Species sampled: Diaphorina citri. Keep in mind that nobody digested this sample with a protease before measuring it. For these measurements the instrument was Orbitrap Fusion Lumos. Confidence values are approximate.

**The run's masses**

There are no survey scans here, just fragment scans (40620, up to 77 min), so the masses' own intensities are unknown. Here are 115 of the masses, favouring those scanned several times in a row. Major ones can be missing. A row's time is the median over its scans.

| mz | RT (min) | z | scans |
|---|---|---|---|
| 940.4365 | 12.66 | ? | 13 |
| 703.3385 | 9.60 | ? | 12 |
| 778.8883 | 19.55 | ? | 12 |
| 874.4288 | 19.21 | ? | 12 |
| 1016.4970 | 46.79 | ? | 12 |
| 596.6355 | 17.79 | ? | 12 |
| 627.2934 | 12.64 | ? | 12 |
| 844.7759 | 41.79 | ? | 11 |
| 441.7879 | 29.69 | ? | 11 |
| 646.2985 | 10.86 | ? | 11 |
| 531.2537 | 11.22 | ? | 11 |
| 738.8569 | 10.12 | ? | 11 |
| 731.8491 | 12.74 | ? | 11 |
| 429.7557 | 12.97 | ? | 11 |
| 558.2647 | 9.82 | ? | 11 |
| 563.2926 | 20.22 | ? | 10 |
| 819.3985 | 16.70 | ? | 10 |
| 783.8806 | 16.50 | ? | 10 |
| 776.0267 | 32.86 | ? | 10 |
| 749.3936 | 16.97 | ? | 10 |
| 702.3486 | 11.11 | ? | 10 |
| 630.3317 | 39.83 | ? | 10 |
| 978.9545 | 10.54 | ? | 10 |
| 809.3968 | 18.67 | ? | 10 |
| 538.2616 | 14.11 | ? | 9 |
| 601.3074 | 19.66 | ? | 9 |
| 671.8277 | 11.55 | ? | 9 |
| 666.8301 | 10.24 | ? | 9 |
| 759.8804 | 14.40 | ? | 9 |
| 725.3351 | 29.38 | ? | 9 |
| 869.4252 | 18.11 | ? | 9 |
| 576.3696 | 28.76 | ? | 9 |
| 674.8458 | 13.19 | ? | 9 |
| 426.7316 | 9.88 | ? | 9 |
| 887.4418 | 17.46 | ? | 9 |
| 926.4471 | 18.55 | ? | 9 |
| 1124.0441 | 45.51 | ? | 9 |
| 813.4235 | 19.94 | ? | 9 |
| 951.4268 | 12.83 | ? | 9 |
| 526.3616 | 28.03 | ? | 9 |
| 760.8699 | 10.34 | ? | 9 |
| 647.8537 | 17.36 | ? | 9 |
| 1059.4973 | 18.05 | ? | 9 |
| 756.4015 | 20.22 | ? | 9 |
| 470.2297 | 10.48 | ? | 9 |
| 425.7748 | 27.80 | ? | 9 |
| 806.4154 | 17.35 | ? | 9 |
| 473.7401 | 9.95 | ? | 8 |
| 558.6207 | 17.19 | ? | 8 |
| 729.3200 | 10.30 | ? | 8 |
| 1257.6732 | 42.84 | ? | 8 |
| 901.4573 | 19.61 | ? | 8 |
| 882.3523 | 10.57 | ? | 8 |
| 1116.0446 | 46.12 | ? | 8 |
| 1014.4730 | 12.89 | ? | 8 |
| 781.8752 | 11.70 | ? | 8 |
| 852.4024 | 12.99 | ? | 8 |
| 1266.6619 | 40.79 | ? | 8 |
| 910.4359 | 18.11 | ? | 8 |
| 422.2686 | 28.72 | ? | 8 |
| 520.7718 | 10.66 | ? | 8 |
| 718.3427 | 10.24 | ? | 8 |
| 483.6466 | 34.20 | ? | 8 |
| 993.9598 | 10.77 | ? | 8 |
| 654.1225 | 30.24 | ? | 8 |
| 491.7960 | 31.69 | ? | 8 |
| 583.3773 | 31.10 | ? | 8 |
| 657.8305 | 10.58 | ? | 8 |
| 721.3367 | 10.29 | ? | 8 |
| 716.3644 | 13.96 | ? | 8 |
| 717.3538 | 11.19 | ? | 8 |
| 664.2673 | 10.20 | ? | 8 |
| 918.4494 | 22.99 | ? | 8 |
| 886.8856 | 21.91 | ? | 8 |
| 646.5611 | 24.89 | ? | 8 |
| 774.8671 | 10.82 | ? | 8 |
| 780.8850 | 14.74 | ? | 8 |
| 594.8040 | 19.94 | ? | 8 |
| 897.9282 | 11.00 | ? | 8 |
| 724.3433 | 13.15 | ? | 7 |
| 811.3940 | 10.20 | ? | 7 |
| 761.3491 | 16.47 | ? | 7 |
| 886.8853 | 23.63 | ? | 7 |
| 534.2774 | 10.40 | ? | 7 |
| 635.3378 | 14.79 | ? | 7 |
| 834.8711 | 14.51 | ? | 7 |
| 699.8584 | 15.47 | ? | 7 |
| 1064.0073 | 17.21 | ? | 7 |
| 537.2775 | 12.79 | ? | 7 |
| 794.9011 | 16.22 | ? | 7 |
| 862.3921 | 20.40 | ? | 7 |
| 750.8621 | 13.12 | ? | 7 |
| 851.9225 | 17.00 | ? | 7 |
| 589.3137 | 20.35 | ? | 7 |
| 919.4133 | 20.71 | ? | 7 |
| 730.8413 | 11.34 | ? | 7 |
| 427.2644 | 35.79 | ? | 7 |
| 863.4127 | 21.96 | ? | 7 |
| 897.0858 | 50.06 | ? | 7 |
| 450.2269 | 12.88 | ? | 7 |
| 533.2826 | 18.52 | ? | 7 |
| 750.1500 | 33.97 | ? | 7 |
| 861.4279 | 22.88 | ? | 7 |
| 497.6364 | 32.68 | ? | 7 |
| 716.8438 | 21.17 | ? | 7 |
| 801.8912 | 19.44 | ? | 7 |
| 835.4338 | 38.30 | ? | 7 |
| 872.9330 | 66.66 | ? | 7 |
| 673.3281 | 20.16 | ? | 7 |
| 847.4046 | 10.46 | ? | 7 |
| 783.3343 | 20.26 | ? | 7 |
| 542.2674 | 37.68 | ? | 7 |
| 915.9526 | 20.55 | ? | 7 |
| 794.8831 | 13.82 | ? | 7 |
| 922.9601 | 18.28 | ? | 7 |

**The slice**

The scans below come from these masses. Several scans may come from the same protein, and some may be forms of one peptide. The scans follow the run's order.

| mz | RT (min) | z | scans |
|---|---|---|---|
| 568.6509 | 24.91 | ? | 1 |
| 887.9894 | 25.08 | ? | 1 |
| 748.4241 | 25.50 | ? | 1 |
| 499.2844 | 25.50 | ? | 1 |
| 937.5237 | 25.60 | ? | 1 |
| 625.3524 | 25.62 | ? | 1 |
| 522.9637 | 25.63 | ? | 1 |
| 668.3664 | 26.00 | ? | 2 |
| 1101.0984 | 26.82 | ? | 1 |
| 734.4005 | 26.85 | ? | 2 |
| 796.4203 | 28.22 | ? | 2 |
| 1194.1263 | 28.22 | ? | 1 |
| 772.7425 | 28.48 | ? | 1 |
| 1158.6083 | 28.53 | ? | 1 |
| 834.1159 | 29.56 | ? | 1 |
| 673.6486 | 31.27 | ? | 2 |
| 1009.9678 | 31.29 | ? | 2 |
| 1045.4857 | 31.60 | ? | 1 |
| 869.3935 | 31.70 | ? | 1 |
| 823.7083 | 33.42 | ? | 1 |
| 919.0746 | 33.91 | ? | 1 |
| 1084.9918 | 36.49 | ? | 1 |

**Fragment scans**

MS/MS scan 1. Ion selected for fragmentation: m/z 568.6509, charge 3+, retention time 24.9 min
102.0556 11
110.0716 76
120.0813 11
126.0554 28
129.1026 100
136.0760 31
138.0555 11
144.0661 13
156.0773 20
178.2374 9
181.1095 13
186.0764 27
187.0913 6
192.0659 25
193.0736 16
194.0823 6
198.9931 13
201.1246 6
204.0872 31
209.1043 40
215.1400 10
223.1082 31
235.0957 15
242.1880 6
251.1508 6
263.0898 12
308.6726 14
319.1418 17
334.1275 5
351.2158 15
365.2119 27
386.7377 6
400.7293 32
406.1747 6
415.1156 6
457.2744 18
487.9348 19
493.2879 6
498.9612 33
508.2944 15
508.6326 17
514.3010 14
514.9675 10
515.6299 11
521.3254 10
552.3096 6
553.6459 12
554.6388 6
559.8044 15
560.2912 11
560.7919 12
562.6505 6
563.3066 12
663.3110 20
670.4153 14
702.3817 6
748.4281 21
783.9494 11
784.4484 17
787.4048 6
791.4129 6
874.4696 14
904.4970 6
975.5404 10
Leading candidate: HAKAAHLALKSAVSHY (99%)
Interpreted peaks:
ion	m/z
immonium H	110.0716
immonium Y	136.0760
a2	181.1095
b2	209.1043
b6++	308.6726
y2	319.1418
b7++	365.2119
b8++	400.7293
y3	406.1747
b9++	457.2744
b10++	521.3254
precursor-H2O+++	562.6505
y6	663.3110
y14++	748.4281
y15++	783.9494
y15++ 13C	784.4484
y7	791.4129
y8	904.4970
y9	975.5404

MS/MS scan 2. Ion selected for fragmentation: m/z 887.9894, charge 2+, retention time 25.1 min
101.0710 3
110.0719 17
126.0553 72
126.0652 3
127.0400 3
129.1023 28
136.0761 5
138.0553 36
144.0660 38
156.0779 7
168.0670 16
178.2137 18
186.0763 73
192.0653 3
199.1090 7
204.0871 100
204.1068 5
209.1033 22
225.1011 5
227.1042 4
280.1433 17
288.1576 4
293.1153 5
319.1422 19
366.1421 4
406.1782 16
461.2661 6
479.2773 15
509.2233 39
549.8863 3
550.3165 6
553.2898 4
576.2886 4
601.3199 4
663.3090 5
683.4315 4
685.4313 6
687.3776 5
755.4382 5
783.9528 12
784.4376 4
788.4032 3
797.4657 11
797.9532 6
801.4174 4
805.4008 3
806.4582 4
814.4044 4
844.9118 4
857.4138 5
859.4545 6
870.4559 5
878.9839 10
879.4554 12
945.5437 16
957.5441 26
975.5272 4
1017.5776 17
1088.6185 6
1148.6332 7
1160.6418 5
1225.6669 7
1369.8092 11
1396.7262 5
Relative to scan 1, the neutral mass is about 71.03 Da heavier. Shared peaks include that scan's y2, y3, y6, y9 and y15++. Shifted by that mass: scan 1's b2 to 280.1433 (b3 here).
Leading candidate: AHAKAAHLALKSAVSHY (99%)
Interpreted peaks:
ion	m/z
immonium H	110.0719
immonium Y	136.0761
b2	209.1033
b3	280.1433
y2	319.1422
y3	406.1782
b5-H2O	461.2661
b5	479.2773
b6	550.3165
y5	576.2886
y6	663.3090
b7	687.3776
y15++	783.9528
b16++	797.4657
precursor-H2O++	878.9839
y9	975.5272
y10	1088.6185
y11	1225.6669
b14	1369.8092

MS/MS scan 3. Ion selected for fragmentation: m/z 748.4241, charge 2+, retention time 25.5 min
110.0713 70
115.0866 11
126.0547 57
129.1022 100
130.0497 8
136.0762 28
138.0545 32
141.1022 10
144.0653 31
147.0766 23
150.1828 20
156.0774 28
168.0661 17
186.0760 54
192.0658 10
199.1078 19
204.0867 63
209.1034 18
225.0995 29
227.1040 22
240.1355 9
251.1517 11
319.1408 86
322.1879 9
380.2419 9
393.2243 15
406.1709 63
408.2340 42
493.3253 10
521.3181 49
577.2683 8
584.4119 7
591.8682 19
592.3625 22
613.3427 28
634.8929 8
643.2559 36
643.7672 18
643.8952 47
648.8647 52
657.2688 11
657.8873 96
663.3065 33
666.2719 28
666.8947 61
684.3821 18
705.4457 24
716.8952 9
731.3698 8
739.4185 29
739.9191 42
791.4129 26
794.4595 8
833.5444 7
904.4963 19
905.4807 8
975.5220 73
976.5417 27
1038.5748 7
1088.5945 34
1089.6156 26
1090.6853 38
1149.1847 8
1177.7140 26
Compared with scan 1, this peptide measures about 208.10 Da lighter. The peaks in common include that scan's y2, y3, y6, y7, y8 and y9.
Leading candidate: KAAHLALKSAVSHY (99%)
Interpreted peaks:
ion	m/z
immonium H	110.0713
immonium Y	136.0762
int AH	209.1034
int SH	225.0995
int HL	251.1517
y2	319.1408
int AHL	322.1879
a4	380.2419
int AAHL	393.2243
y3	406.1709
b4	408.2340
a5	493.3253
b5	521.3181
b6	592.3625
y11++	613.3427
y12++	648.8647
b13++	657.8873
y6	663.3065
y13++	684.3821
b7	705.4457
precursor-H2O++	739.4185
precursor-NH3++	739.9191
y7	791.4129
b8	833.5444
y8	904.4963
y9	975.5220
y10	1088.5945
b11	1090.6853
b12	1177.7140

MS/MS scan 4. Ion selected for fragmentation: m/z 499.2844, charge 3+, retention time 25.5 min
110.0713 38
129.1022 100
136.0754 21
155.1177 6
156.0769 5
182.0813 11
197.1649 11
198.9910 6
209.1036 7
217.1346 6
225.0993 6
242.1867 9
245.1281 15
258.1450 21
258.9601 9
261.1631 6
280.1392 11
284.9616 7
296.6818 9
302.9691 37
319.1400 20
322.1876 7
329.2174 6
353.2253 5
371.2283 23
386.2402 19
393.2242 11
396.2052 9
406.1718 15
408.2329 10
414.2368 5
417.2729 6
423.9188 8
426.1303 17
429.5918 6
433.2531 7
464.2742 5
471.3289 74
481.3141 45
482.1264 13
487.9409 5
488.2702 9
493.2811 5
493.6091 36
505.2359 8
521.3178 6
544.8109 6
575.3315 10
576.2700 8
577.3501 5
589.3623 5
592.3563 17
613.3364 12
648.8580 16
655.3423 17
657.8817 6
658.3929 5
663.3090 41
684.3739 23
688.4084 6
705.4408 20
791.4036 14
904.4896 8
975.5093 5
Same neutral mass as scan 3, at another charge and at about the same time. The peaks in common include scan 3's y2, y3, y6, y7, y8, y11++, y12++ and y13++.
Leading candidate: KAAHLALKSAVSHY (99%)
Interpreted peaks:
ion	m/z
immonium H	110.0713
immonium Y	136.0754
y1	182.0813
int AH	209.1036
int SH	225.0993
int LK	242.1867
int SAV	258.1450
b5++	261.1631
int AAH	280.1392
b6++	296.6818
y2	319.1400
int AHL	322.1876
int LKS	329.2174
b7++	353.2253
int KSAV	386.2402
int AAHL	393.2242
y7++	396.2052
y3	406.1718
b4	408.2329
b8++	417.2729
y9++	488.2702
precursor-H2O+++	493.2811
precursor-NH3+++	493.6091
y4	505.2359
b5	521.3178
y10++	544.8109
b6-NH3	575.3315
y5	576.2700
b12++	589.3623
b6	592.3563
y11++	613.3364
y12++	648.8580
b13++	657.8817
y6	663.3090
y13++	684.3739
b7-NH3	688.4084
b7	705.4408
y7	791.4036
y8	904.4896

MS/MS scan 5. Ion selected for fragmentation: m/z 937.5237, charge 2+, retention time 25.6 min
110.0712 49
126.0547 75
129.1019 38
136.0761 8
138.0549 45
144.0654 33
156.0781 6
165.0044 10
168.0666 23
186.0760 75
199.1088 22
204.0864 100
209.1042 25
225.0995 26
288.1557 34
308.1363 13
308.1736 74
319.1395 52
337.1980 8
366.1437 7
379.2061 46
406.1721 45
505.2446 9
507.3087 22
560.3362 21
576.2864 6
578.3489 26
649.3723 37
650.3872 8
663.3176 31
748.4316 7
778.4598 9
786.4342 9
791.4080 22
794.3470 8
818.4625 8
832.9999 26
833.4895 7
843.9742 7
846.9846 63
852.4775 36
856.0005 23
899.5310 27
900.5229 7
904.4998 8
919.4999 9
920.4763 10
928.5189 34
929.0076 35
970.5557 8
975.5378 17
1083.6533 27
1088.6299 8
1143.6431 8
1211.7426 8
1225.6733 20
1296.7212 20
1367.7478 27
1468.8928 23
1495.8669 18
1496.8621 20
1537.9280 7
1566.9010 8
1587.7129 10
Compared with scan 2, the neutral mass is about 99.07 Da heavier. Recurring here: that scan's y2, y3, y5, y6, y9, y10 and y11. Moved by the same mass: scan 2's b2 to 308.1736 (b3 here), b3 to 379.2061 (b4 here), b5 to 578.3489 (b6 here), b6 to 649.3723 (b7 here), b7 to 786.4342 (b8 here).
Leading candidate: VAHAKAAHLALKSAVSHY (99%)
Interpreted peaks:
ion	m/z
immonium H	110.0712
immonium Y	136.0761
int AH	209.1042
int SH	225.0995
b3	308.1736
y2	319.1395
int HAK	337.1980
b4	379.2061
y3	406.1721
y4	505.2446
b5	507.3087
b6-H2O	560.3362
y5	576.2864
b6	578.3489
b7	649.3723
y6	663.3176
y14++	748.4316
b16++	778.4598
b8	786.4342
y7	791.4080
y16-NH3++	843.9742
b17++	846.9846
y16++	852.4775
b9	899.5310
y8	904.4998
precursor-H2O++	928.5189
precursor-NH3++	929.0076
b10	970.5557
y9	975.5378
b11	1083.6533
y10	1088.6299
b12	1211.7426
y11	1225.6733
y12	1296.7212
y13	1367.7478
b15	1468.8928
y14	1495.8669
y14 13C	1496.8621
b16-H2O	1537.9280
y15	1566.9010

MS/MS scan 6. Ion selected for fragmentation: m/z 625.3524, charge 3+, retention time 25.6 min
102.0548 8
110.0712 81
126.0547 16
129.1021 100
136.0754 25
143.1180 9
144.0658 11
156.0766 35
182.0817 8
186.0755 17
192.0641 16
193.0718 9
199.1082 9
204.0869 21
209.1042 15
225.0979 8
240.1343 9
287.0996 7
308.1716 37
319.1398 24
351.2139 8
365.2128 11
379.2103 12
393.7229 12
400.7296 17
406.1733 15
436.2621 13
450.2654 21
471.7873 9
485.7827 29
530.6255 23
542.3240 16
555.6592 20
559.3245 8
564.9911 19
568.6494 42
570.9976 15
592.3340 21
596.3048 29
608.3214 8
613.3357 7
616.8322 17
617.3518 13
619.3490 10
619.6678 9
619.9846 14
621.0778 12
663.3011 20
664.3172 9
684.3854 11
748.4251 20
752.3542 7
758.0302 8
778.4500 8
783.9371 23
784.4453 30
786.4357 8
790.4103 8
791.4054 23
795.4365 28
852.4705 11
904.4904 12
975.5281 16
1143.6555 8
Same neutral mass as scan 5, in a different charge state and at about the same time. The peaks in common include that scan's b16++, y2, y3, y7, y8, y9, y14++ and y16++.
Leading candidate: VAHAKAAHLALKSAVSHY (99%)
Interpreted peaks:
ion	m/z
immonium H	110.0712
immonium Y	136.0754
a2	143.1180
y1	182.0817
int AH	209.1042
int SH	225.0979
b3	308.1716
y2	319.1398
a4	351.2139
b4	379.2103
b8++	393.7229
y3	406.1733
b9++	450.2654
b10++	485.7827
b11++	542.3240
y16+++	568.6494
y11++	613.3357
precursor-H2O+++	619.3490
precursor-NH3+++	619.6678
y6	663.3011
y13++	684.3854
y14++	748.4251
b16++	778.4500
y15++	783.9371
y15++ 13C	784.4453
b8	786.4357
y7	791.4054
y16++	852.4705
y8	904.4904
y9	975.5281

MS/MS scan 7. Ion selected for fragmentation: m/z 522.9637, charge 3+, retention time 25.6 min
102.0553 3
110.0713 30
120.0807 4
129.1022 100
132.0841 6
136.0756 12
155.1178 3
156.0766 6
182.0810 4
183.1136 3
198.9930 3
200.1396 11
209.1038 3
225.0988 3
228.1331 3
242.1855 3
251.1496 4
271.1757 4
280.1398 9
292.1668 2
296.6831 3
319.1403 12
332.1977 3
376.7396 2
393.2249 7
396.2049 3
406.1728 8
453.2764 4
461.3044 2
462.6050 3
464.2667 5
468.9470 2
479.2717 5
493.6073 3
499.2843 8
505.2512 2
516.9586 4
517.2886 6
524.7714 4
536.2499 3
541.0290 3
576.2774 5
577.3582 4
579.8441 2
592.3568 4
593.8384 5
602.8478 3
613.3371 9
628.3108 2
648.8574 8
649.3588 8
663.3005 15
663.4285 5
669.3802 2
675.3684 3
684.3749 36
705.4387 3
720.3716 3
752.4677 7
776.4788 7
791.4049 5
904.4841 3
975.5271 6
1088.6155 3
Compared with scan 3, this peptide measures about 71.04 Da heavier. Shared peaks include that scan's y3, y7, y8, y9, y10, y11++, y12++ and y13++. Shifted by that mass: scan 3's b4 to 479.2717 (b5 here), b5 to 592.3568 (b6 here), b7 to 776.4788 (b8 here).
Leading candidate: AKAAHLALKSAVSHY (99%)
Interpreted peaks:
ion	m/z
immonium H	110.0713
immonium Y	136.0756
y1	182.0810
b2-NH3	183.1136
b2	200.1396
int AH	209.1038
int SH	225.0988
int LK	242.1855
int HL	251.1496
b3	271.1757
int AAH	280.1398
b6++	296.6831
y2	319.1403
b7++	332.1977
int AAHL	393.2249
y7++	396.2049
y3	406.1728
b5	479.2717
y14+++	499.2843
precursor-H2O+++	516.9586
precursor-NH3+++	517.2886
y5	576.2774
b6	592.3568
y11++	613.3371
y12++	648.8574
y12++ 13C	649.3588
y13-H2O++	675.3684
y13++	684.3749
b8	776.4788
y7	791.4049
y8	904.4841
y9	975.5271
y10	1088.6155

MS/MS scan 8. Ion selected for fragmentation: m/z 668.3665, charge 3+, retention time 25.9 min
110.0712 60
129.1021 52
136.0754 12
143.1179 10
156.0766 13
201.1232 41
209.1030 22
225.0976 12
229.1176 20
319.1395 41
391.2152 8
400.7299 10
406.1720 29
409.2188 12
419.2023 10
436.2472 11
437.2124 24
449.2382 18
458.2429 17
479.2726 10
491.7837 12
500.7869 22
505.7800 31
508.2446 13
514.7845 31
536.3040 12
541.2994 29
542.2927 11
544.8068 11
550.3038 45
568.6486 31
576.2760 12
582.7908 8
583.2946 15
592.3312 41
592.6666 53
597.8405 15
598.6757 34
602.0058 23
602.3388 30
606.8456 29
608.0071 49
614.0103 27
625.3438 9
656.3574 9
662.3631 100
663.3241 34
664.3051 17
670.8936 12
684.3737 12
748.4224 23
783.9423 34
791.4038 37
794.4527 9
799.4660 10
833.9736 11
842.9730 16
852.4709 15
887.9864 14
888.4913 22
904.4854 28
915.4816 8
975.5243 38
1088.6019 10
Against scan 6, this peptide measures about 129.04 Da heavier. Shared peaks include scan 6's y7, y8, y9, y13++, y14++, y15++, y16++ and y16+++. Shifted by that mass, divided by the ion's charge: that scan's b3 to 437.2124 (b4 here), b8 to 915.4816 (b9 here), b8++ to 458.2429 (b9++ here), b9++ to 514.7845 (b10++ here), b10++ to 550.3038 (b11++ here).
Leading candidate: EVAHAKAAHLALKSAVSHY (99%)
Interpreted peaks:
ion	m/z
immonium H	110.0712
immonium Y	136.0754
a2	201.1232
int AH	209.1030
int SH	225.0976
b2	229.1176
y2	319.1395
y3	406.1720
a4	409.2188
b4-H2O	419.2023
b4	437.2124
b9-H2O++	449.2382
b9++	458.2429
b10-H2O++	505.7800
b10++	514.7845
b11-H2O++	541.2994
y10++	544.8068
b11++	550.3038
y16+++	568.6486
y5	576.2760
y17+++	592.3312
y17+++ 13C	592.6666
b12-H2O++	597.8405
b12++	606.8456
precursor-H2O+++	662.3631
b13++	670.8936
y13++	684.3737
y14++	748.4224
y15++	783.9423
y7	791.4038
b16++	799.4660
b17-H2O++	833.9736
b17++	842.9730
y16++	852.4709
y17++	887.9864
y17++ 13C	888.4913
y8	904.4854
b9	915.4816
y9	975.5243
y10	1088.6019

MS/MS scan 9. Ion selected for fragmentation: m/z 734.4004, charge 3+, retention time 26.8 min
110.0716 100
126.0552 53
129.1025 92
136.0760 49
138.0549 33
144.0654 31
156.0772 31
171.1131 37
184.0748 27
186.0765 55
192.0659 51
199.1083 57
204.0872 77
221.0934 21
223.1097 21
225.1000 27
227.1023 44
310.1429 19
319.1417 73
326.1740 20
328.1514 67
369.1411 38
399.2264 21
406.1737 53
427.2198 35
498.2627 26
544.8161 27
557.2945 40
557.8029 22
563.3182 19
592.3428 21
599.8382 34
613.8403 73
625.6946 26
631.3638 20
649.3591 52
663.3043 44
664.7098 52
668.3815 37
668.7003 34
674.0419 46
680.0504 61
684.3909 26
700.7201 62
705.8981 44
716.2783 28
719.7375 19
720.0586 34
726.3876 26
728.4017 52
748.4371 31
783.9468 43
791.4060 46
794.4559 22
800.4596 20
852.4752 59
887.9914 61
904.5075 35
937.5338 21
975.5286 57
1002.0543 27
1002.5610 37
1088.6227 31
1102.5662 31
Relative to scan 8, the neutral mass is about 198.10 Da heavier. Shared peaks include scan 8's y7, y9, y10, y10++, y14++, y15++, y16++ and y17++. Shifted by that mass, divided by the ion's charge: scan 8's b2 to 427.2198 (b4 here), b9++ to 557.2945 (b11++ here), b10++ to 613.8403 (b12++ here), b11++ to 649.3591 (b13++ here), b12++ to 705.8981 (b14++ here).
Leading candidate: TPEVAHAKAAHLALKSAVSHY (99%)
Interpreted peaks:
ion	m/z
immonium H	110.0716
immonium Y	136.0760
a2	171.1131
b2	199.1083
int SH	225.1000
int PE	227.1023
b3-H2O	310.1429
y2	319.1417
int PEV	326.1740
b3	328.1514
a4	399.2264
y3	406.1737
b4	427.2198
b5	498.2627
y10++	544.8161
b11++	557.2945
b12++	613.8403
b13++	649.3591
y6	663.3043
y20+++	700.7201
b14++	705.8981
precursor-H2O+++	728.4017
y14++	748.4371
y15++	783.9468
y7	791.4060
y16++	852.4752
y17++	887.9914
y18++	937.5338
y9	975.5286
y19++	1002.0543
y19++ 13C	1002.5610
y10	1088.6227

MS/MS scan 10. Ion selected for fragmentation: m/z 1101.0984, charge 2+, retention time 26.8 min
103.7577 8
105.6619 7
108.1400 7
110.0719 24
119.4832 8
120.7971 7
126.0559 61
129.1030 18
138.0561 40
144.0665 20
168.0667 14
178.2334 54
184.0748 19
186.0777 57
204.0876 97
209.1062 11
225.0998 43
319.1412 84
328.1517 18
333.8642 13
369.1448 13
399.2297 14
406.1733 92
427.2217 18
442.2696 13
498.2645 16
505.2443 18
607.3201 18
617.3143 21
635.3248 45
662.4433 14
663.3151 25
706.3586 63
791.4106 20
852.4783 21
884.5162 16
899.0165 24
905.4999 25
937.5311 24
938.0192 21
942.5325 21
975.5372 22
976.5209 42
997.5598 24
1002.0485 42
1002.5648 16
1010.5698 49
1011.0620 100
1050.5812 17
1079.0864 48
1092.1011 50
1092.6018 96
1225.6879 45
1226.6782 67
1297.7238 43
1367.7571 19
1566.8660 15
Same neutral mass as scan 9, at another charge and at about the same time. The peaks in common include that scan's y2, y3, y6, y7, y9, y16++, y18++ and y19++.
Leading candidate: TPEVAHAKAAHLALKSAVSHY (99%)
Interpreted peaks:
ion	m/z
immonium H	110.0719
int AH	209.1062
int SH	225.0998
y2	319.1412
b3	328.1517
a4	399.2297
y3	406.1733
b4	427.2217
b5	498.2645
y4	505.2443
b6-H2O	617.3143
b6	635.3248
y6	663.3151
b7	706.3586
y7	791.4106
y16++	852.4783
b9	905.4999
y18++	937.5311
y9	975.5372
b10	976.5209
y19++	1002.0485
b20++	1010.5698
y20++	1050.5812
precursor-H2O++	1092.1011
precursor-NH3++	1092.6018
y11	1225.6879
b12	1226.6782
b13	1297.7238
y13	1367.7571
y15	1566.8660

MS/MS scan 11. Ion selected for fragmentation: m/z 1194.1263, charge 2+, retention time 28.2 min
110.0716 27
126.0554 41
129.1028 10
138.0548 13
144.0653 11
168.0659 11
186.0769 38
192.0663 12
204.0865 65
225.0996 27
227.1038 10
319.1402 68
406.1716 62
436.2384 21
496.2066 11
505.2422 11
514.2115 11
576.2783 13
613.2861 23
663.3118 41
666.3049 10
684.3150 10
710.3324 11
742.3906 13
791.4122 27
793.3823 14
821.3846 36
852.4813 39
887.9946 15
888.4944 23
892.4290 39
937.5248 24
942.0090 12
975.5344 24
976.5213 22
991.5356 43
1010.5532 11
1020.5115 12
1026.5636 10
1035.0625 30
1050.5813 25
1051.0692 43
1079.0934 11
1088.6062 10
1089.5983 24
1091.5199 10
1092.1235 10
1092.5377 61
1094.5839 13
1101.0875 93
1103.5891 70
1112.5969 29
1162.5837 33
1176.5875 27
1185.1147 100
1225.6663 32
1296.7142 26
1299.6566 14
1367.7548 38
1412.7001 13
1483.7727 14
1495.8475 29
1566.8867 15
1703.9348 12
Against scan 10, this peptide measures about 186.06 Da heavier. Shared peaks include scan 10's y7, y9, y11, y13, y15, y16++, y18++ and y20++. Shifted by that mass: that scan's b3 to 514.2115 (b5 here), b4 to 613.2861 (b6 here), b5 to 684.3150 (b7 here), b6 to 821.3846 (b8 here), b7 to 892.4290 (b9 here).
Leading candidate: ADTPEVAHAKAAHLALKSAVSHY (99%)
Interpreted peaks:
ion	m/z
immonium H	110.0716
int SH	225.0996
int PE	227.1038
y2	319.1402
y3	406.1716
b5-H2O	496.2066
y4	505.2422
b5	514.2115
y5	576.2783
b6	613.2861
y6	663.3118
b7-H2O	666.3049
b7	684.3150
b15++	742.3906
y7	791.4122
a8	793.3823
b8	821.3846
y16++	852.4813
y17++	887.9946
y17++ 13C	888.4944
b9	892.4290
y18++	937.5248
b19++	942.0090
y9	975.5344
b20++	991.5356
b10	1020.5115
b21-NH3++	1026.5636
b21++	1035.0625
y20++	1050.5813
y10	1088.6062
b22-H2O++	1094.5839
y21++	1101.0875
b22++	1103.5891
b12	1162.5837
precursor-H2O++	1185.1147
y11	1225.6663
y12	1296.7142
b13	1299.6566
y13	1367.7548
b14	1412.7001
b15	1483.7727
y14	1495.8475
y15	1566.8867
y16	1703.9348

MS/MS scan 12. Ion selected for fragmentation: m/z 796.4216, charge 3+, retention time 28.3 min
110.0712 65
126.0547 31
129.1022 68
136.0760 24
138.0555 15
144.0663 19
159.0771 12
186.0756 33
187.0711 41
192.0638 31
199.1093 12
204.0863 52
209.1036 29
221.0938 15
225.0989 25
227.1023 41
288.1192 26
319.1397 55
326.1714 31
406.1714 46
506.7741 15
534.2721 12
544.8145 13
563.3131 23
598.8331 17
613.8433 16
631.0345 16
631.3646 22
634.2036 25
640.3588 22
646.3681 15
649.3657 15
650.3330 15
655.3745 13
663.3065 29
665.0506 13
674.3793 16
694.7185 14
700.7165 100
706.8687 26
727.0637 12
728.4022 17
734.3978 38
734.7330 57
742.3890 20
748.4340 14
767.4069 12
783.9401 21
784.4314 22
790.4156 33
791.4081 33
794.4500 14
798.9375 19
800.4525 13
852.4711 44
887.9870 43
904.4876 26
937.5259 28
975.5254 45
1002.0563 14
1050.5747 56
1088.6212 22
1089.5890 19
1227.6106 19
Same neutral mass as scan 11, in a different charge state and at about the same time. Shared peaks include that scan's y6, y7, y9, y10, y16++, y17++, y18++ and y20++.
Leading candidate: ADTPEVAHAKAAHLALKSAVSHY (99%)
Interpreted peaks:
ion	m/z
immonium H	110.0712
immonium Y	136.0760
a2	159.0771
b2	187.0711
int TP	199.1093
int AH	209.1036
int SH	225.0989
int PE	227.1023
b3	288.1192
y2	319.1397
int PEV	326.1714
y3	406.1714
y10++	544.8145
b13++	650.3330
y6	663.3065
y20+++	700.7165
b14++	706.8687
y21+++	734.3978
y21+++ 13C	734.7330
b15++	742.3890
y14++	748.4340
y15++	783.9401
precursor-H2O+++	790.4156
y7	791.4081
b16++	798.9375
y16++	852.4711
y17++	887.9870
y8	904.4876
y18++	937.5259
y9	975.5254
y19++	1002.0563
y20++	1050.5747
y10	1088.6212

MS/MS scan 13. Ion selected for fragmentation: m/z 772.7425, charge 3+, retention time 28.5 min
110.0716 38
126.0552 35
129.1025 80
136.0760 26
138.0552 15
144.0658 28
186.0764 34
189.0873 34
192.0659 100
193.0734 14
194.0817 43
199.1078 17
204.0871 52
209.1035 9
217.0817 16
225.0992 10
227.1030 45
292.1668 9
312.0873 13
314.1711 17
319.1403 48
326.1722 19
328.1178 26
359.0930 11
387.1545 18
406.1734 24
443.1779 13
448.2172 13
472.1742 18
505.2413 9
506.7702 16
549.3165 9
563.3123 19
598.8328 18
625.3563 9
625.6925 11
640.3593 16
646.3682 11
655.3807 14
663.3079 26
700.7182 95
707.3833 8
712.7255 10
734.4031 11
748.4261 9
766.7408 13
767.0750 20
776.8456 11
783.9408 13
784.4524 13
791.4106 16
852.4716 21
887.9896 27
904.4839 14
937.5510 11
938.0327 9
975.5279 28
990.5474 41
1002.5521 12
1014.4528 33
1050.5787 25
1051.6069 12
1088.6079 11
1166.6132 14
Against scan 11, this peptide measures about 71.03 Da lighter. The peaks in common include that scan's y4, y6, y7, y9, y10, y16++, y17++ and y20++. Moved by the same mass: scan 11's b5 to 443.1779 (b4 here).
Leading candidate: DTPEVAHAKAAHLALKSAVSHY (99%)
Interpreted peaks:
ion	m/z
immonium H	110.0716
immonium Y	136.0760
a2	189.0873
b2	217.0817
y2	319.1403
int PEV	326.1722
y3	406.1734
b4	443.1779
y4	505.2413
y6	663.3079
y20+++	700.7182
y21+++	734.4031
y14++	748.4261
precursor-H2O+++	766.7408
precursor-NH3+++	767.0750
y15++	783.9408
y7	791.4106
y16++	852.4716
y17++	887.9896
y8	904.4839
y9	975.5279
b20-H2O++	990.5474
y20++	1050.5787
y10	1088.6079

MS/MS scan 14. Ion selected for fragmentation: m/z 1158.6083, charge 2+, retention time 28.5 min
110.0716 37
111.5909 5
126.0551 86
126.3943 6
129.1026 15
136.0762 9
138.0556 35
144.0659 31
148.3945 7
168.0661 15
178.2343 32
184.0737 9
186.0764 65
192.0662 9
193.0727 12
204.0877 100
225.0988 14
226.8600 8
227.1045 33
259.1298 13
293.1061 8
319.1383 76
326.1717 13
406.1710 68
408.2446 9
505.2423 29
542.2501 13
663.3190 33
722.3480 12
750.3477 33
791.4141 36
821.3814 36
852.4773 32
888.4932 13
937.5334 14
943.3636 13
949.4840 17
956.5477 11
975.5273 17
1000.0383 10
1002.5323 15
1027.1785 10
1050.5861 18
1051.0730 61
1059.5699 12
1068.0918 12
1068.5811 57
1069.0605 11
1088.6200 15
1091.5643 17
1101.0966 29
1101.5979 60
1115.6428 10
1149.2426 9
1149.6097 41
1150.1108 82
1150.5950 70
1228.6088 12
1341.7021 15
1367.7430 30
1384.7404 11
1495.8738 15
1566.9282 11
Same neutral mass as scan 13, in a different charge state and at about the same time. Shared peaks include scan 13's y3, y4, y6, y7, y9, y10, y16++ and y20++.
Leading candidate: DTPEVAHAKAAHLALKSAVSHY (99%)
Interpreted peaks:
ion	m/z
immonium H	110.0716
immonium Y	136.0762
int SH	225.0988
int PE	227.1045
y2	319.1383
int PEV	326.1717
y3	406.1710
y4	505.2423
b5	542.2501
y6	663.3190
a7	722.3480
b7	750.3477
y7	791.4141
b8	821.3814
y16++	852.4773
y18++	937.5334
b9	949.4840
y9	975.5273
y20++	1050.5861
b21-NH3++	1059.5699
b21++	1068.0918
y10	1088.6200
b11	1091.5643
y21++	1101.0966
y21++ 13C	1101.5979
precursor-H2O++	1149.6097
precursor-NH3++	1150.1108
b12	1228.6088
b13	1341.7021
y13	1367.7430
y14	1495.8738

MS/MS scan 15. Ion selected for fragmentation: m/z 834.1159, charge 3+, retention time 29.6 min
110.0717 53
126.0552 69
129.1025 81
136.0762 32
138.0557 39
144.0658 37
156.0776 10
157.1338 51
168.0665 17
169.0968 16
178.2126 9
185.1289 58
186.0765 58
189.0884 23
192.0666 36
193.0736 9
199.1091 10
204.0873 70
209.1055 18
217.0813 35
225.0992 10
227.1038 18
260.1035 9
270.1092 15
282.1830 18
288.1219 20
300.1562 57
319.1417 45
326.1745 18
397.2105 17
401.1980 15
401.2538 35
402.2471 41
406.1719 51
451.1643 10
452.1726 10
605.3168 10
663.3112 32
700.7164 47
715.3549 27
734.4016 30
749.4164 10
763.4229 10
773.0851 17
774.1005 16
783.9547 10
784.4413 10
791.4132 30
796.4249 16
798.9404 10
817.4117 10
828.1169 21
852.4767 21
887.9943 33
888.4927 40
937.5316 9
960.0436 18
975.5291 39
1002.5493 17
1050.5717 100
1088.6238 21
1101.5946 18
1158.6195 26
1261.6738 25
Relative to scan 12, the neutral mass is about 113.08 Da heavier. Shared peaks include scan 12's y9, y10, y15++, y16++, y17++, y18++, y20++ and y21+++. Moved by the same mass, divided by the ion's charge: that scan's b2 to 300.1562 (b3 here), b3 to 401.1980 (b4 here), b14++ to 763.4229 (b15++ here), b15++ to 798.9404 (b16++ here).
Leading candidate: LADTPEVAHAKAAHLALKSAVSHY (99%)
Interpreted peaks:
ion	m/z
immonium H	110.0717
immonium Y	136.0762
a2	157.1338
b2	185.1289
int DT-CO	189.0884
int TP	199.1091
int AH	209.1055
int DT	217.0813
int SH	225.0992
int PE	227.1038
int ADT-H2O	270.1092
int ADT	288.1219
b3	300.1562
y2	319.1417
int PEV	326.1745
int PEVA	397.2105
b4	401.1980
y3	406.1719
y6	663.3112
y21+++	734.4016
b15++	763.4229
y15++	783.9547
y7	791.4132
y23+++	796.4249
b16++	798.9404
precursor-H2O+++	828.1169
y16++	852.4767
y17++	887.9943
y17++ 13C	888.4927
y18++	937.5316
y9	975.5291
y20++	1050.5717
y10	1088.6238
y22++	1158.6195

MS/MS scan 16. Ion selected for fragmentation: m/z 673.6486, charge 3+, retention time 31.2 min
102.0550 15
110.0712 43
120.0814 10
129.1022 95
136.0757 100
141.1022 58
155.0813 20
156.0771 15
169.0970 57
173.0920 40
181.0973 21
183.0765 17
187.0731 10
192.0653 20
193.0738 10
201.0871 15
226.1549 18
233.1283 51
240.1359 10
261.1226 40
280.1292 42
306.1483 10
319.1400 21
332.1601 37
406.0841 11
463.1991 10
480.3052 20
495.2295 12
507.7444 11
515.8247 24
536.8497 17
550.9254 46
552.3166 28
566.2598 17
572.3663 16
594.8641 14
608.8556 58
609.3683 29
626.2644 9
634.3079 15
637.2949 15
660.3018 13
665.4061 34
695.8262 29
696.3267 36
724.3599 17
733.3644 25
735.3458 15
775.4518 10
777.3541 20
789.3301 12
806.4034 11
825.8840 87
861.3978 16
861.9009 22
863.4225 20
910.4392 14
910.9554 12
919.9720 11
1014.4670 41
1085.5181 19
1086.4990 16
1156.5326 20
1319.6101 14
Leading candidate: EAPAPYAYAAPKYYGSHY (99%)
Interpreted peaks:
ion	m/z
a1	102.0550
immonium H	110.0712
immonium Y	136.0757
a2	173.0920
b2-H2O	183.0765
b2	201.0871
int APA	240.1359
b3-H2O	280.1292
y2	319.1400
int APY	332.1601
y4	463.1991
y8++	507.7444
int PYAYA	566.2598
y5	626.2644
int PYAYAA	637.2949
y11++	660.3018
y12++	695.8262
y12++ 13C	696.3267
y13++	777.3541
y6	789.3301
y14++	825.8840
y15++	861.3978
y15++ 13C	861.9009
b17-H2O++	910.4392
y8	1014.4670
y9	1085.5181
y10	1156.5326
y11	1319.6101

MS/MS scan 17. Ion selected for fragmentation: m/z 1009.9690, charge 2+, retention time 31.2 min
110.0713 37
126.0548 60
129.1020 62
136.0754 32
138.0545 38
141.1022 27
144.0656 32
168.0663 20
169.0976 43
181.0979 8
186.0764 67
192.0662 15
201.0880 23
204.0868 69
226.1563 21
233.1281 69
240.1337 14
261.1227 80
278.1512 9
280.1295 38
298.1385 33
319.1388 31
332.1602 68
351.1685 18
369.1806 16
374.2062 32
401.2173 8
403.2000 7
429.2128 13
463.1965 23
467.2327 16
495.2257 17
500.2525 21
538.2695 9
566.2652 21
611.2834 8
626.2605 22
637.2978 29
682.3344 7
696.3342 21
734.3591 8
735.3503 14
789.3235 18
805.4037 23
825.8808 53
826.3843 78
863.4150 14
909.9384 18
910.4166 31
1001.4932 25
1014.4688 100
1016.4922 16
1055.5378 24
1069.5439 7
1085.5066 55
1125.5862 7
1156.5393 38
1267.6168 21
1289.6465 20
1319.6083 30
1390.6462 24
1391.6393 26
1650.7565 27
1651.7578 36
The same neutral mass as scan 16, at another charge and at about the same time. The peaks in common include that scan's y4, y5, y6, y8, y9, y10, y11 and y14++.
Leading candidate: EAPAPYAYAAPKYYGSHY (99%)
Interpreted peaks:
ion	m/z
immonium H	110.0713
immonium Y	136.0754
b2	201.0880
int APA	240.1337
b3-H2O	280.1295
b3	298.1385
y2	319.1388
int APY	332.1602
b4-H2O	351.1685
b4	369.1806
int APYA	403.2000
int PAPY	429.2128
y4	463.1965
int PYAY	495.2257
int PAPYA	500.2525
int PYAYA	566.2652
b6-H2O	611.2834
y5	626.2605
int PYAYAA	637.2978
int PKYYGS	696.3342
y6	789.3235
y14++	825.8808
y14++ 13C	826.3843
y16++	909.9384
b17-H2O++	910.4166
y8	1014.4688
y9	1085.5066
y10	1156.5393
y11	1319.6083
y12	1390.6462
y12 13C	1391.6393
y14	1650.7565
y14 13C	1651.7578

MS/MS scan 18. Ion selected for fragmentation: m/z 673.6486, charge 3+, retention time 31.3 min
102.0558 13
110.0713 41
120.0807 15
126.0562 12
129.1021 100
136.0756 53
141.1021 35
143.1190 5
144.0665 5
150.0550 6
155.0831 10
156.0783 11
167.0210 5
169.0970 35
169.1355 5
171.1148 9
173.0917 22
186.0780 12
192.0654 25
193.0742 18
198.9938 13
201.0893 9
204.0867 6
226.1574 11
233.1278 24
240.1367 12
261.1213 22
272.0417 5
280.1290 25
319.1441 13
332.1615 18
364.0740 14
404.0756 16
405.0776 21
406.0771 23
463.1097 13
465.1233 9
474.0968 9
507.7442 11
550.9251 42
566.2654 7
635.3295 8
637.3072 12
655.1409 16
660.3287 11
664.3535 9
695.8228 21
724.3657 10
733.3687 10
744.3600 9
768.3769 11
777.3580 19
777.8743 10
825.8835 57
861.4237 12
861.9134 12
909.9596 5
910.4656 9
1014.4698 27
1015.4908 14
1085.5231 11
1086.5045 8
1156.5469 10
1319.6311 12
The same precursor as scan 16 and at about the same time. Recurring here: scan 16's y8, y8++, y9, y10, y11, y12++, y13++ and y14++.
Leading candidate: EAPAPYAYAAPKYYGSHY (99%)
Interpreted peaks:
ion	m/z
a1	102.0558
immonium H	110.0713
immonium Y	136.0756
a2	173.0917
b2	201.0893
int APA	240.1367
b3-H2O	280.1290
y2	319.1441
int APY	332.1615
y8++	507.7442
int PYAYA	566.2654
int PYAYAA	637.3072
y12++	695.8228
y13++	777.3580
y14++	825.8835
y15++	861.4237
y8	1014.4698
y9	1085.5231
y10	1156.5469
y11	1319.6311

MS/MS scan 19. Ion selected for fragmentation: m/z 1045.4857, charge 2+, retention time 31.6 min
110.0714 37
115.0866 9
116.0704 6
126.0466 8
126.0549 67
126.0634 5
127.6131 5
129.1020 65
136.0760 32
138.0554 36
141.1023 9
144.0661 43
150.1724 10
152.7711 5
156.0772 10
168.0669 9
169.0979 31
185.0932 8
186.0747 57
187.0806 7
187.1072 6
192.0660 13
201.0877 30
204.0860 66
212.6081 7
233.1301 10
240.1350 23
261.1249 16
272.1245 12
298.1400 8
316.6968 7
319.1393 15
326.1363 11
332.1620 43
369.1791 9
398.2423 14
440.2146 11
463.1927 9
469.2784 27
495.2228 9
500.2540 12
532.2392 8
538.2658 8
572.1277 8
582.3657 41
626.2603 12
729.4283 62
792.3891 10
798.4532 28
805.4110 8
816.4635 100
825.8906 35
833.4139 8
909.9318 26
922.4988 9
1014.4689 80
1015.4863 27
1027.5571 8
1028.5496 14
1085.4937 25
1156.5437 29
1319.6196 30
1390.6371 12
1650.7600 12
Relative to scan 16, this peptide measures about 71.03 Da heavier. The peaks in common include scan 16's y2, y4, y5, y8, y9, y10, y11 and y14++. Shifted by that mass: that scan's b2 to 272.1245 (b3 here).
Leading candidate: AEAPAPYAYAAPKYYGSHY (99%)
Interpreted peaks:
ion	m/z
immonium H	110.0714
immonium Y	136.0760
b2	201.0877
int APA	240.1350
b3	272.1245
int EAP	298.1400
y2	319.1393
int APY	332.1620
b4	369.1791
b5	440.2146
y4	463.1927
int PYAY	495.2228
int PAPYA	500.2540
y5	626.2603
y14++	825.8906
y16++	909.9318
y8	1014.4689
y9	1085.4937
y10	1156.5437
y11	1319.6196
y12	1390.6371
y14	1650.7600

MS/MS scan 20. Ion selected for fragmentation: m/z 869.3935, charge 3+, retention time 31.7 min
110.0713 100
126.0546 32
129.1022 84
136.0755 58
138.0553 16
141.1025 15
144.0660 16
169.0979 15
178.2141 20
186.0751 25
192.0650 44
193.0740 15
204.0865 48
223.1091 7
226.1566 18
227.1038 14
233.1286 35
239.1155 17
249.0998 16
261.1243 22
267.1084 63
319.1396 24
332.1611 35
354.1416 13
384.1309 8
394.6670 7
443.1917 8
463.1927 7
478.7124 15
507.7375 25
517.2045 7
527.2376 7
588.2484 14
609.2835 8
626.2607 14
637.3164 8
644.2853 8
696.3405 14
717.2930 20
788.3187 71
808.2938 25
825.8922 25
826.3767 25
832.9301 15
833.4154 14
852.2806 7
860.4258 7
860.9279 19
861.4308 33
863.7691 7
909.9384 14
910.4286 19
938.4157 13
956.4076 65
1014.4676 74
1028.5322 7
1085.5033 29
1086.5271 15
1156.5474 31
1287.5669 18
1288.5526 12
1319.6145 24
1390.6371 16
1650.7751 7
Against scan 19, the neutral mass is about 516.20 Da heavier. Recurring here: that scan's y8, y9, y10, y11, y12, y14, y14++ and y16++. Shifted by that mass: that scan's b2 to 717.2930 (b6 here), b3 to 788.3187 (b7 here), b5 to 956.4076 (b9 here).
Leading candidate: HESYAEAPAPYAYAAPKYYGSHY (99%)
Interpreted peaks:
ion	m/z
immonium H	110.0713
immonium Y	136.0755
int AP-CO	141.1025
int AP	169.0979
int PK	226.1566
int PY-CO	233.1286
a2	239.1155
b2-H2O	249.0998
int PY	261.1243
b2	267.1084
y2	319.1396
int APY	332.1611
b3	354.1416
b7++	394.6670
b8++	443.1917
y4	463.1927
b9++	478.7124
y8++	507.7375
b4	517.2045
b10++	527.2376
b5	588.2484
y5	626.2607
b12++	644.2853
int PKYYGS	696.3405
b6	717.2930
b7	788.3187
y14++	825.8922
y16++	909.9384
b9-H2O	938.4157
b9	956.4076
y8	1014.4676
y9	1085.5033
y10	1156.5474
b12	1287.5669
y11	1319.6145
y12	1390.6371
y14	1650.7751

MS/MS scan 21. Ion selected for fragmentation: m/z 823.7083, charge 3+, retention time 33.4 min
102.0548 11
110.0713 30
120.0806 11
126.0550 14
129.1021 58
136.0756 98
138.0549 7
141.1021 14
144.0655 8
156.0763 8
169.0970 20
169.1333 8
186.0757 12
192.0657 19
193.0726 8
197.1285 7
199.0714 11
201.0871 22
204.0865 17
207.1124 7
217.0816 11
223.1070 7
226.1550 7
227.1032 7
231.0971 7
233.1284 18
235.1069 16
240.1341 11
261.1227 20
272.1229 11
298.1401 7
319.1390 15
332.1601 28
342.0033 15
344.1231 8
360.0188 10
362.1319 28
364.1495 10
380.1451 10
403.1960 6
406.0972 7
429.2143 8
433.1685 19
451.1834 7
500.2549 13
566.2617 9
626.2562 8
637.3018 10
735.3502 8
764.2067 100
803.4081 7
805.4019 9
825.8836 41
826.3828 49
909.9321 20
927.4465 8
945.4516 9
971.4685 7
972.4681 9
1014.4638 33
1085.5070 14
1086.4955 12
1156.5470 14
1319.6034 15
Against scan 20, the neutral mass is about 137.06 Da lighter. Recurring here: scan 20's y2, y5, y8, y9, y10, y11, y14++ and y16++. Moved by the same mass: scan 20's b3 to 217.0816 (b2 here), b4 to 380.1451 (b3 here), b5 to 451.1834 (b4 here).
Leading candidate: ESYAEAPAPYAYAAPKYYGSHY (99%)
Interpreted peaks:
ion	m/z
a1	102.0548
immonium H	110.0713
immonium Y	136.0756
b2-H2O	199.0714
b2	217.0816
int APA	240.1341
int AEA	272.1229
int EAP	298.1401
y2	319.1390
int APY	332.1601
b3-H2O	362.1319
int YAE	364.1495
b3	380.1451
int APYA	403.1960
int PAPY	429.2143
b4-H2O	433.1685
b4	451.1834
int PYAYA	566.2617
y5	626.2562
int PYAYAA	637.3018
y14++	825.8836
y14++ 13C	826.3828
y16++	909.9321
y17++	945.4516
y8	1014.4638
y9	1085.5070
y10	1156.5470
y11	1319.6034

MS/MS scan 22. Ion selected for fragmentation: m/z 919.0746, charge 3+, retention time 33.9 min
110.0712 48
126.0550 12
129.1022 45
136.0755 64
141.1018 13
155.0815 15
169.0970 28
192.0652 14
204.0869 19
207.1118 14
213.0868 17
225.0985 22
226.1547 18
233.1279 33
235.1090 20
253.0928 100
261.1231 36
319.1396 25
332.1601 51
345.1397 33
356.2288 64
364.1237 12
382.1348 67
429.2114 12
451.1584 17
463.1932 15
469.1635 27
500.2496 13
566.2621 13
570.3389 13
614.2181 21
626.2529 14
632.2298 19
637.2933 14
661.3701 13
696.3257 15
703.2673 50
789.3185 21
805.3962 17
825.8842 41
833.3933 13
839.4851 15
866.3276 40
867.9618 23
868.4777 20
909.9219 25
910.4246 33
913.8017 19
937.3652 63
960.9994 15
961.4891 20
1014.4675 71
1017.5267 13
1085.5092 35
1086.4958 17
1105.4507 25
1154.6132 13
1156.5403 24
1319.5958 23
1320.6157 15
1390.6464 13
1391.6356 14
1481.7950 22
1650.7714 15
Leading candidate: DHESYAYAPAPYAYAAPKYYGSHY (99%)
Interpreted peaks:
ion	m/z
immonium H	110.0712
immonium Y	136.0755
int AP-CO	141.1018
int AP	169.0970
int YA-CO	207.1118
a2	225.0985
int PK	226.1547
int PY-CO	233.1279
int YA	235.1090
b2	253.0928
int PY	261.1231
y2	319.1396
int YAP	332.1601
b3-H2O	364.1237
b3	382.1348
int PAPY	429.2114
b4-H2O	451.1584
y4	463.1932
b4	469.1635
int PAPYA	500.2496
int PYAYA	566.2621
b5-H2O	614.2181
y5	626.2529
b5	632.2298
int PYAYAA	637.2933
b6	703.2673
y6	789.3185
y14++	825.8842
b7	866.3276
y16++	909.9219
y16++ 13C	910.4246
b8	937.3652
y8	1014.4675
y9	1085.5092
b10	1105.4507
y10	1156.5403
y11	1319.5958
y23++	1320.6157
y12	1390.6464
y14	1650.7714

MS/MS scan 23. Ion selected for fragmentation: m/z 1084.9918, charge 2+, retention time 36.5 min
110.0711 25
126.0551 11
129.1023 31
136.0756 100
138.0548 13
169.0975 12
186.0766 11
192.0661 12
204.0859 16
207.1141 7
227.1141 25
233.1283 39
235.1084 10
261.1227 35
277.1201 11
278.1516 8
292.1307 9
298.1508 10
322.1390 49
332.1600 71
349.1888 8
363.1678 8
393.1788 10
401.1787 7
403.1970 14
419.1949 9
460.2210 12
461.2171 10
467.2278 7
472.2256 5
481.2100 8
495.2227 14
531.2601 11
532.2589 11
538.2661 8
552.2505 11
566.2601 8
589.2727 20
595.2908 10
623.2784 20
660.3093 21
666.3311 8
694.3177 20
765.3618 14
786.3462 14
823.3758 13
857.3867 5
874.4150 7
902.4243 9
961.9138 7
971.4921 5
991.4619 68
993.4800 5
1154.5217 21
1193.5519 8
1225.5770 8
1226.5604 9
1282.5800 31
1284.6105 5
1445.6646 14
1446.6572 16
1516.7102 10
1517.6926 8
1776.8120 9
Leading candidate: SAYAPYAYGAYPAYAGAYAHA (99%)
Interpreted peaks:
ion	m/z
immonium H	110.0711
immonium Y	136.0756
int AP	169.0975
int AY-CO	207.1141
y2	227.1141
int PY-CO	233.1283
int AY	235.1084
int PY	261.1227
int AYG	292.1307
y3	298.1508
b3	322.1390
int YAP	332.1600
int AYGA	363.1678
b4	393.1788
int AYAP	403.1970
int PAYAG	460.2210
y4	461.2171
b5-H2O	472.2256
int YAPY	495.2227
int PAYAGA	531.2601
y5	532.2589
int PYAYG	552.2505
y6	589.2727
y7	660.3093
y8	823.3758
y10	991.4619
y11	1154.5217
y12	1225.5770
y13	1282.5800
y14	1445.6646
y14 13C	1446.6572
y15	1516.7102
y17	1776.8120

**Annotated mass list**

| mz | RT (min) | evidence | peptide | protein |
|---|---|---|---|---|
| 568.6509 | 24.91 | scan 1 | HAKAAHLALKSAVSHY | RNA-binding protein 14-like (A0A3Q0J847) |
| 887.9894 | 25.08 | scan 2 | AHAKAAHLALKSAVSHY | RNA-binding protein 14-like (A0A3Q0J847) |
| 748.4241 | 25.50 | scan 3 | KAAHLALKSAVSHY | RNA-binding protein 14-like (A0A3Q0J847) |
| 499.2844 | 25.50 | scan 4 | KAAHLALKSAVSHY | RNA-binding protein 14-like (A0A3Q0J847) |
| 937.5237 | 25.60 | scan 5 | VAHAKAAHLALKSAVSHY | RNA-binding protein 14-like (A0A3Q0J847) |
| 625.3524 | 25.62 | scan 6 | VAHAKAAHLALKSAVSHY | RNA-binding protein 14-like (A0A3Q0J847) |
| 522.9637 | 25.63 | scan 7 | AKAAHLALKSAVSHY | RNA-binding protein 14-like (A0A3Q0J847) |
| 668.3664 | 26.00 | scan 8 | EVAHAKAAHLALKSAVSHY | RNA-binding protein 14-like (A0A3Q0J847) |
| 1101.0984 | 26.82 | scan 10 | TPEVAHAKAAHLALKSAVSHY | RNA-binding protein 14-like (A0A3Q0J847) |
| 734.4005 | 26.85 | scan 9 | TPEVAHAKAAHLALKSAVSHY | RNA-binding protein 14-like (A0A3Q0J847) |
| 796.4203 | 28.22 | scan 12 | ADTPEVAHAKAAHLALKSAVSHY | RNA-binding protein 14-like (A0A3Q0J847) |
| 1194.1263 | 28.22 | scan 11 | ADTPEVAHAKAAHLALKSAVSHY | RNA-binding protein 14-like (A0A3Q0J847) |
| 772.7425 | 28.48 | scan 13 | DTPEVAHAKAAHLALKSAVSHY | RNA-binding protein 14-like (A0A3Q0J847) |
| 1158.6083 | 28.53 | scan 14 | DTPEVAHAKAAHLALKSAVSHY | RNA-binding protein 14-like (A0A3Q0J847) |
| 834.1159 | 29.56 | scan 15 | LADTPEVAHAKAAHLALKSAVSHY | RNA-binding protein 14-like (A0A3Q0J847) |
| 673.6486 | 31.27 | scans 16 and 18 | EAPAPYAYAAPKYYGSHY | a variant or close relative of RNA-binding protein 14-like (A0A3Q0J847) |
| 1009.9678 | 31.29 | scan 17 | EAPAPYAYAAPKYYGSHY | a variant or close relative of RNA-binding protein 14-like (A0A3Q0J847) |
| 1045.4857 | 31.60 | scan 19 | AEAPAPYAYAAPKYYGSHY | a variant or close relative of RNA-binding protein 14-like (A0A3Q0J847) |
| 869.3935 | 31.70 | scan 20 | HESYAEAPAPYAYAAPKYYGSHY | a variant or close relative of RNA-binding protein 14-like (A0A3Q0J847) |
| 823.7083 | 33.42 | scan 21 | ESYAEAPAPYAYAAPKYYGSHY | a variant or close relative of RNA-binding protein 14-like (A0A3Q0J847) |
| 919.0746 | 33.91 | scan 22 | DHESYAYAPAPYAYAAPKYYGSHY | a variant or close relative of RNA-binding protein 14-like (A0A3Q0J847) |
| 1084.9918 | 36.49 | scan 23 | SAYAPYAYGAYPAYAGAYAHA | a variant or close relative of RNA-binding protein 14-like (A0A3Q0J847) |

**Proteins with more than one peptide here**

- Scans 1, 2, 3, 4, 5, 6, 7, 8, 9, 10, 11, 12, 13, 14, 15, 16, 17, 18, 19, 20, 21, 22 and 23: 16 peptides of RNA-binding protein 14-like (LOC103514029, A0A3Q0J847) or of its close relatives.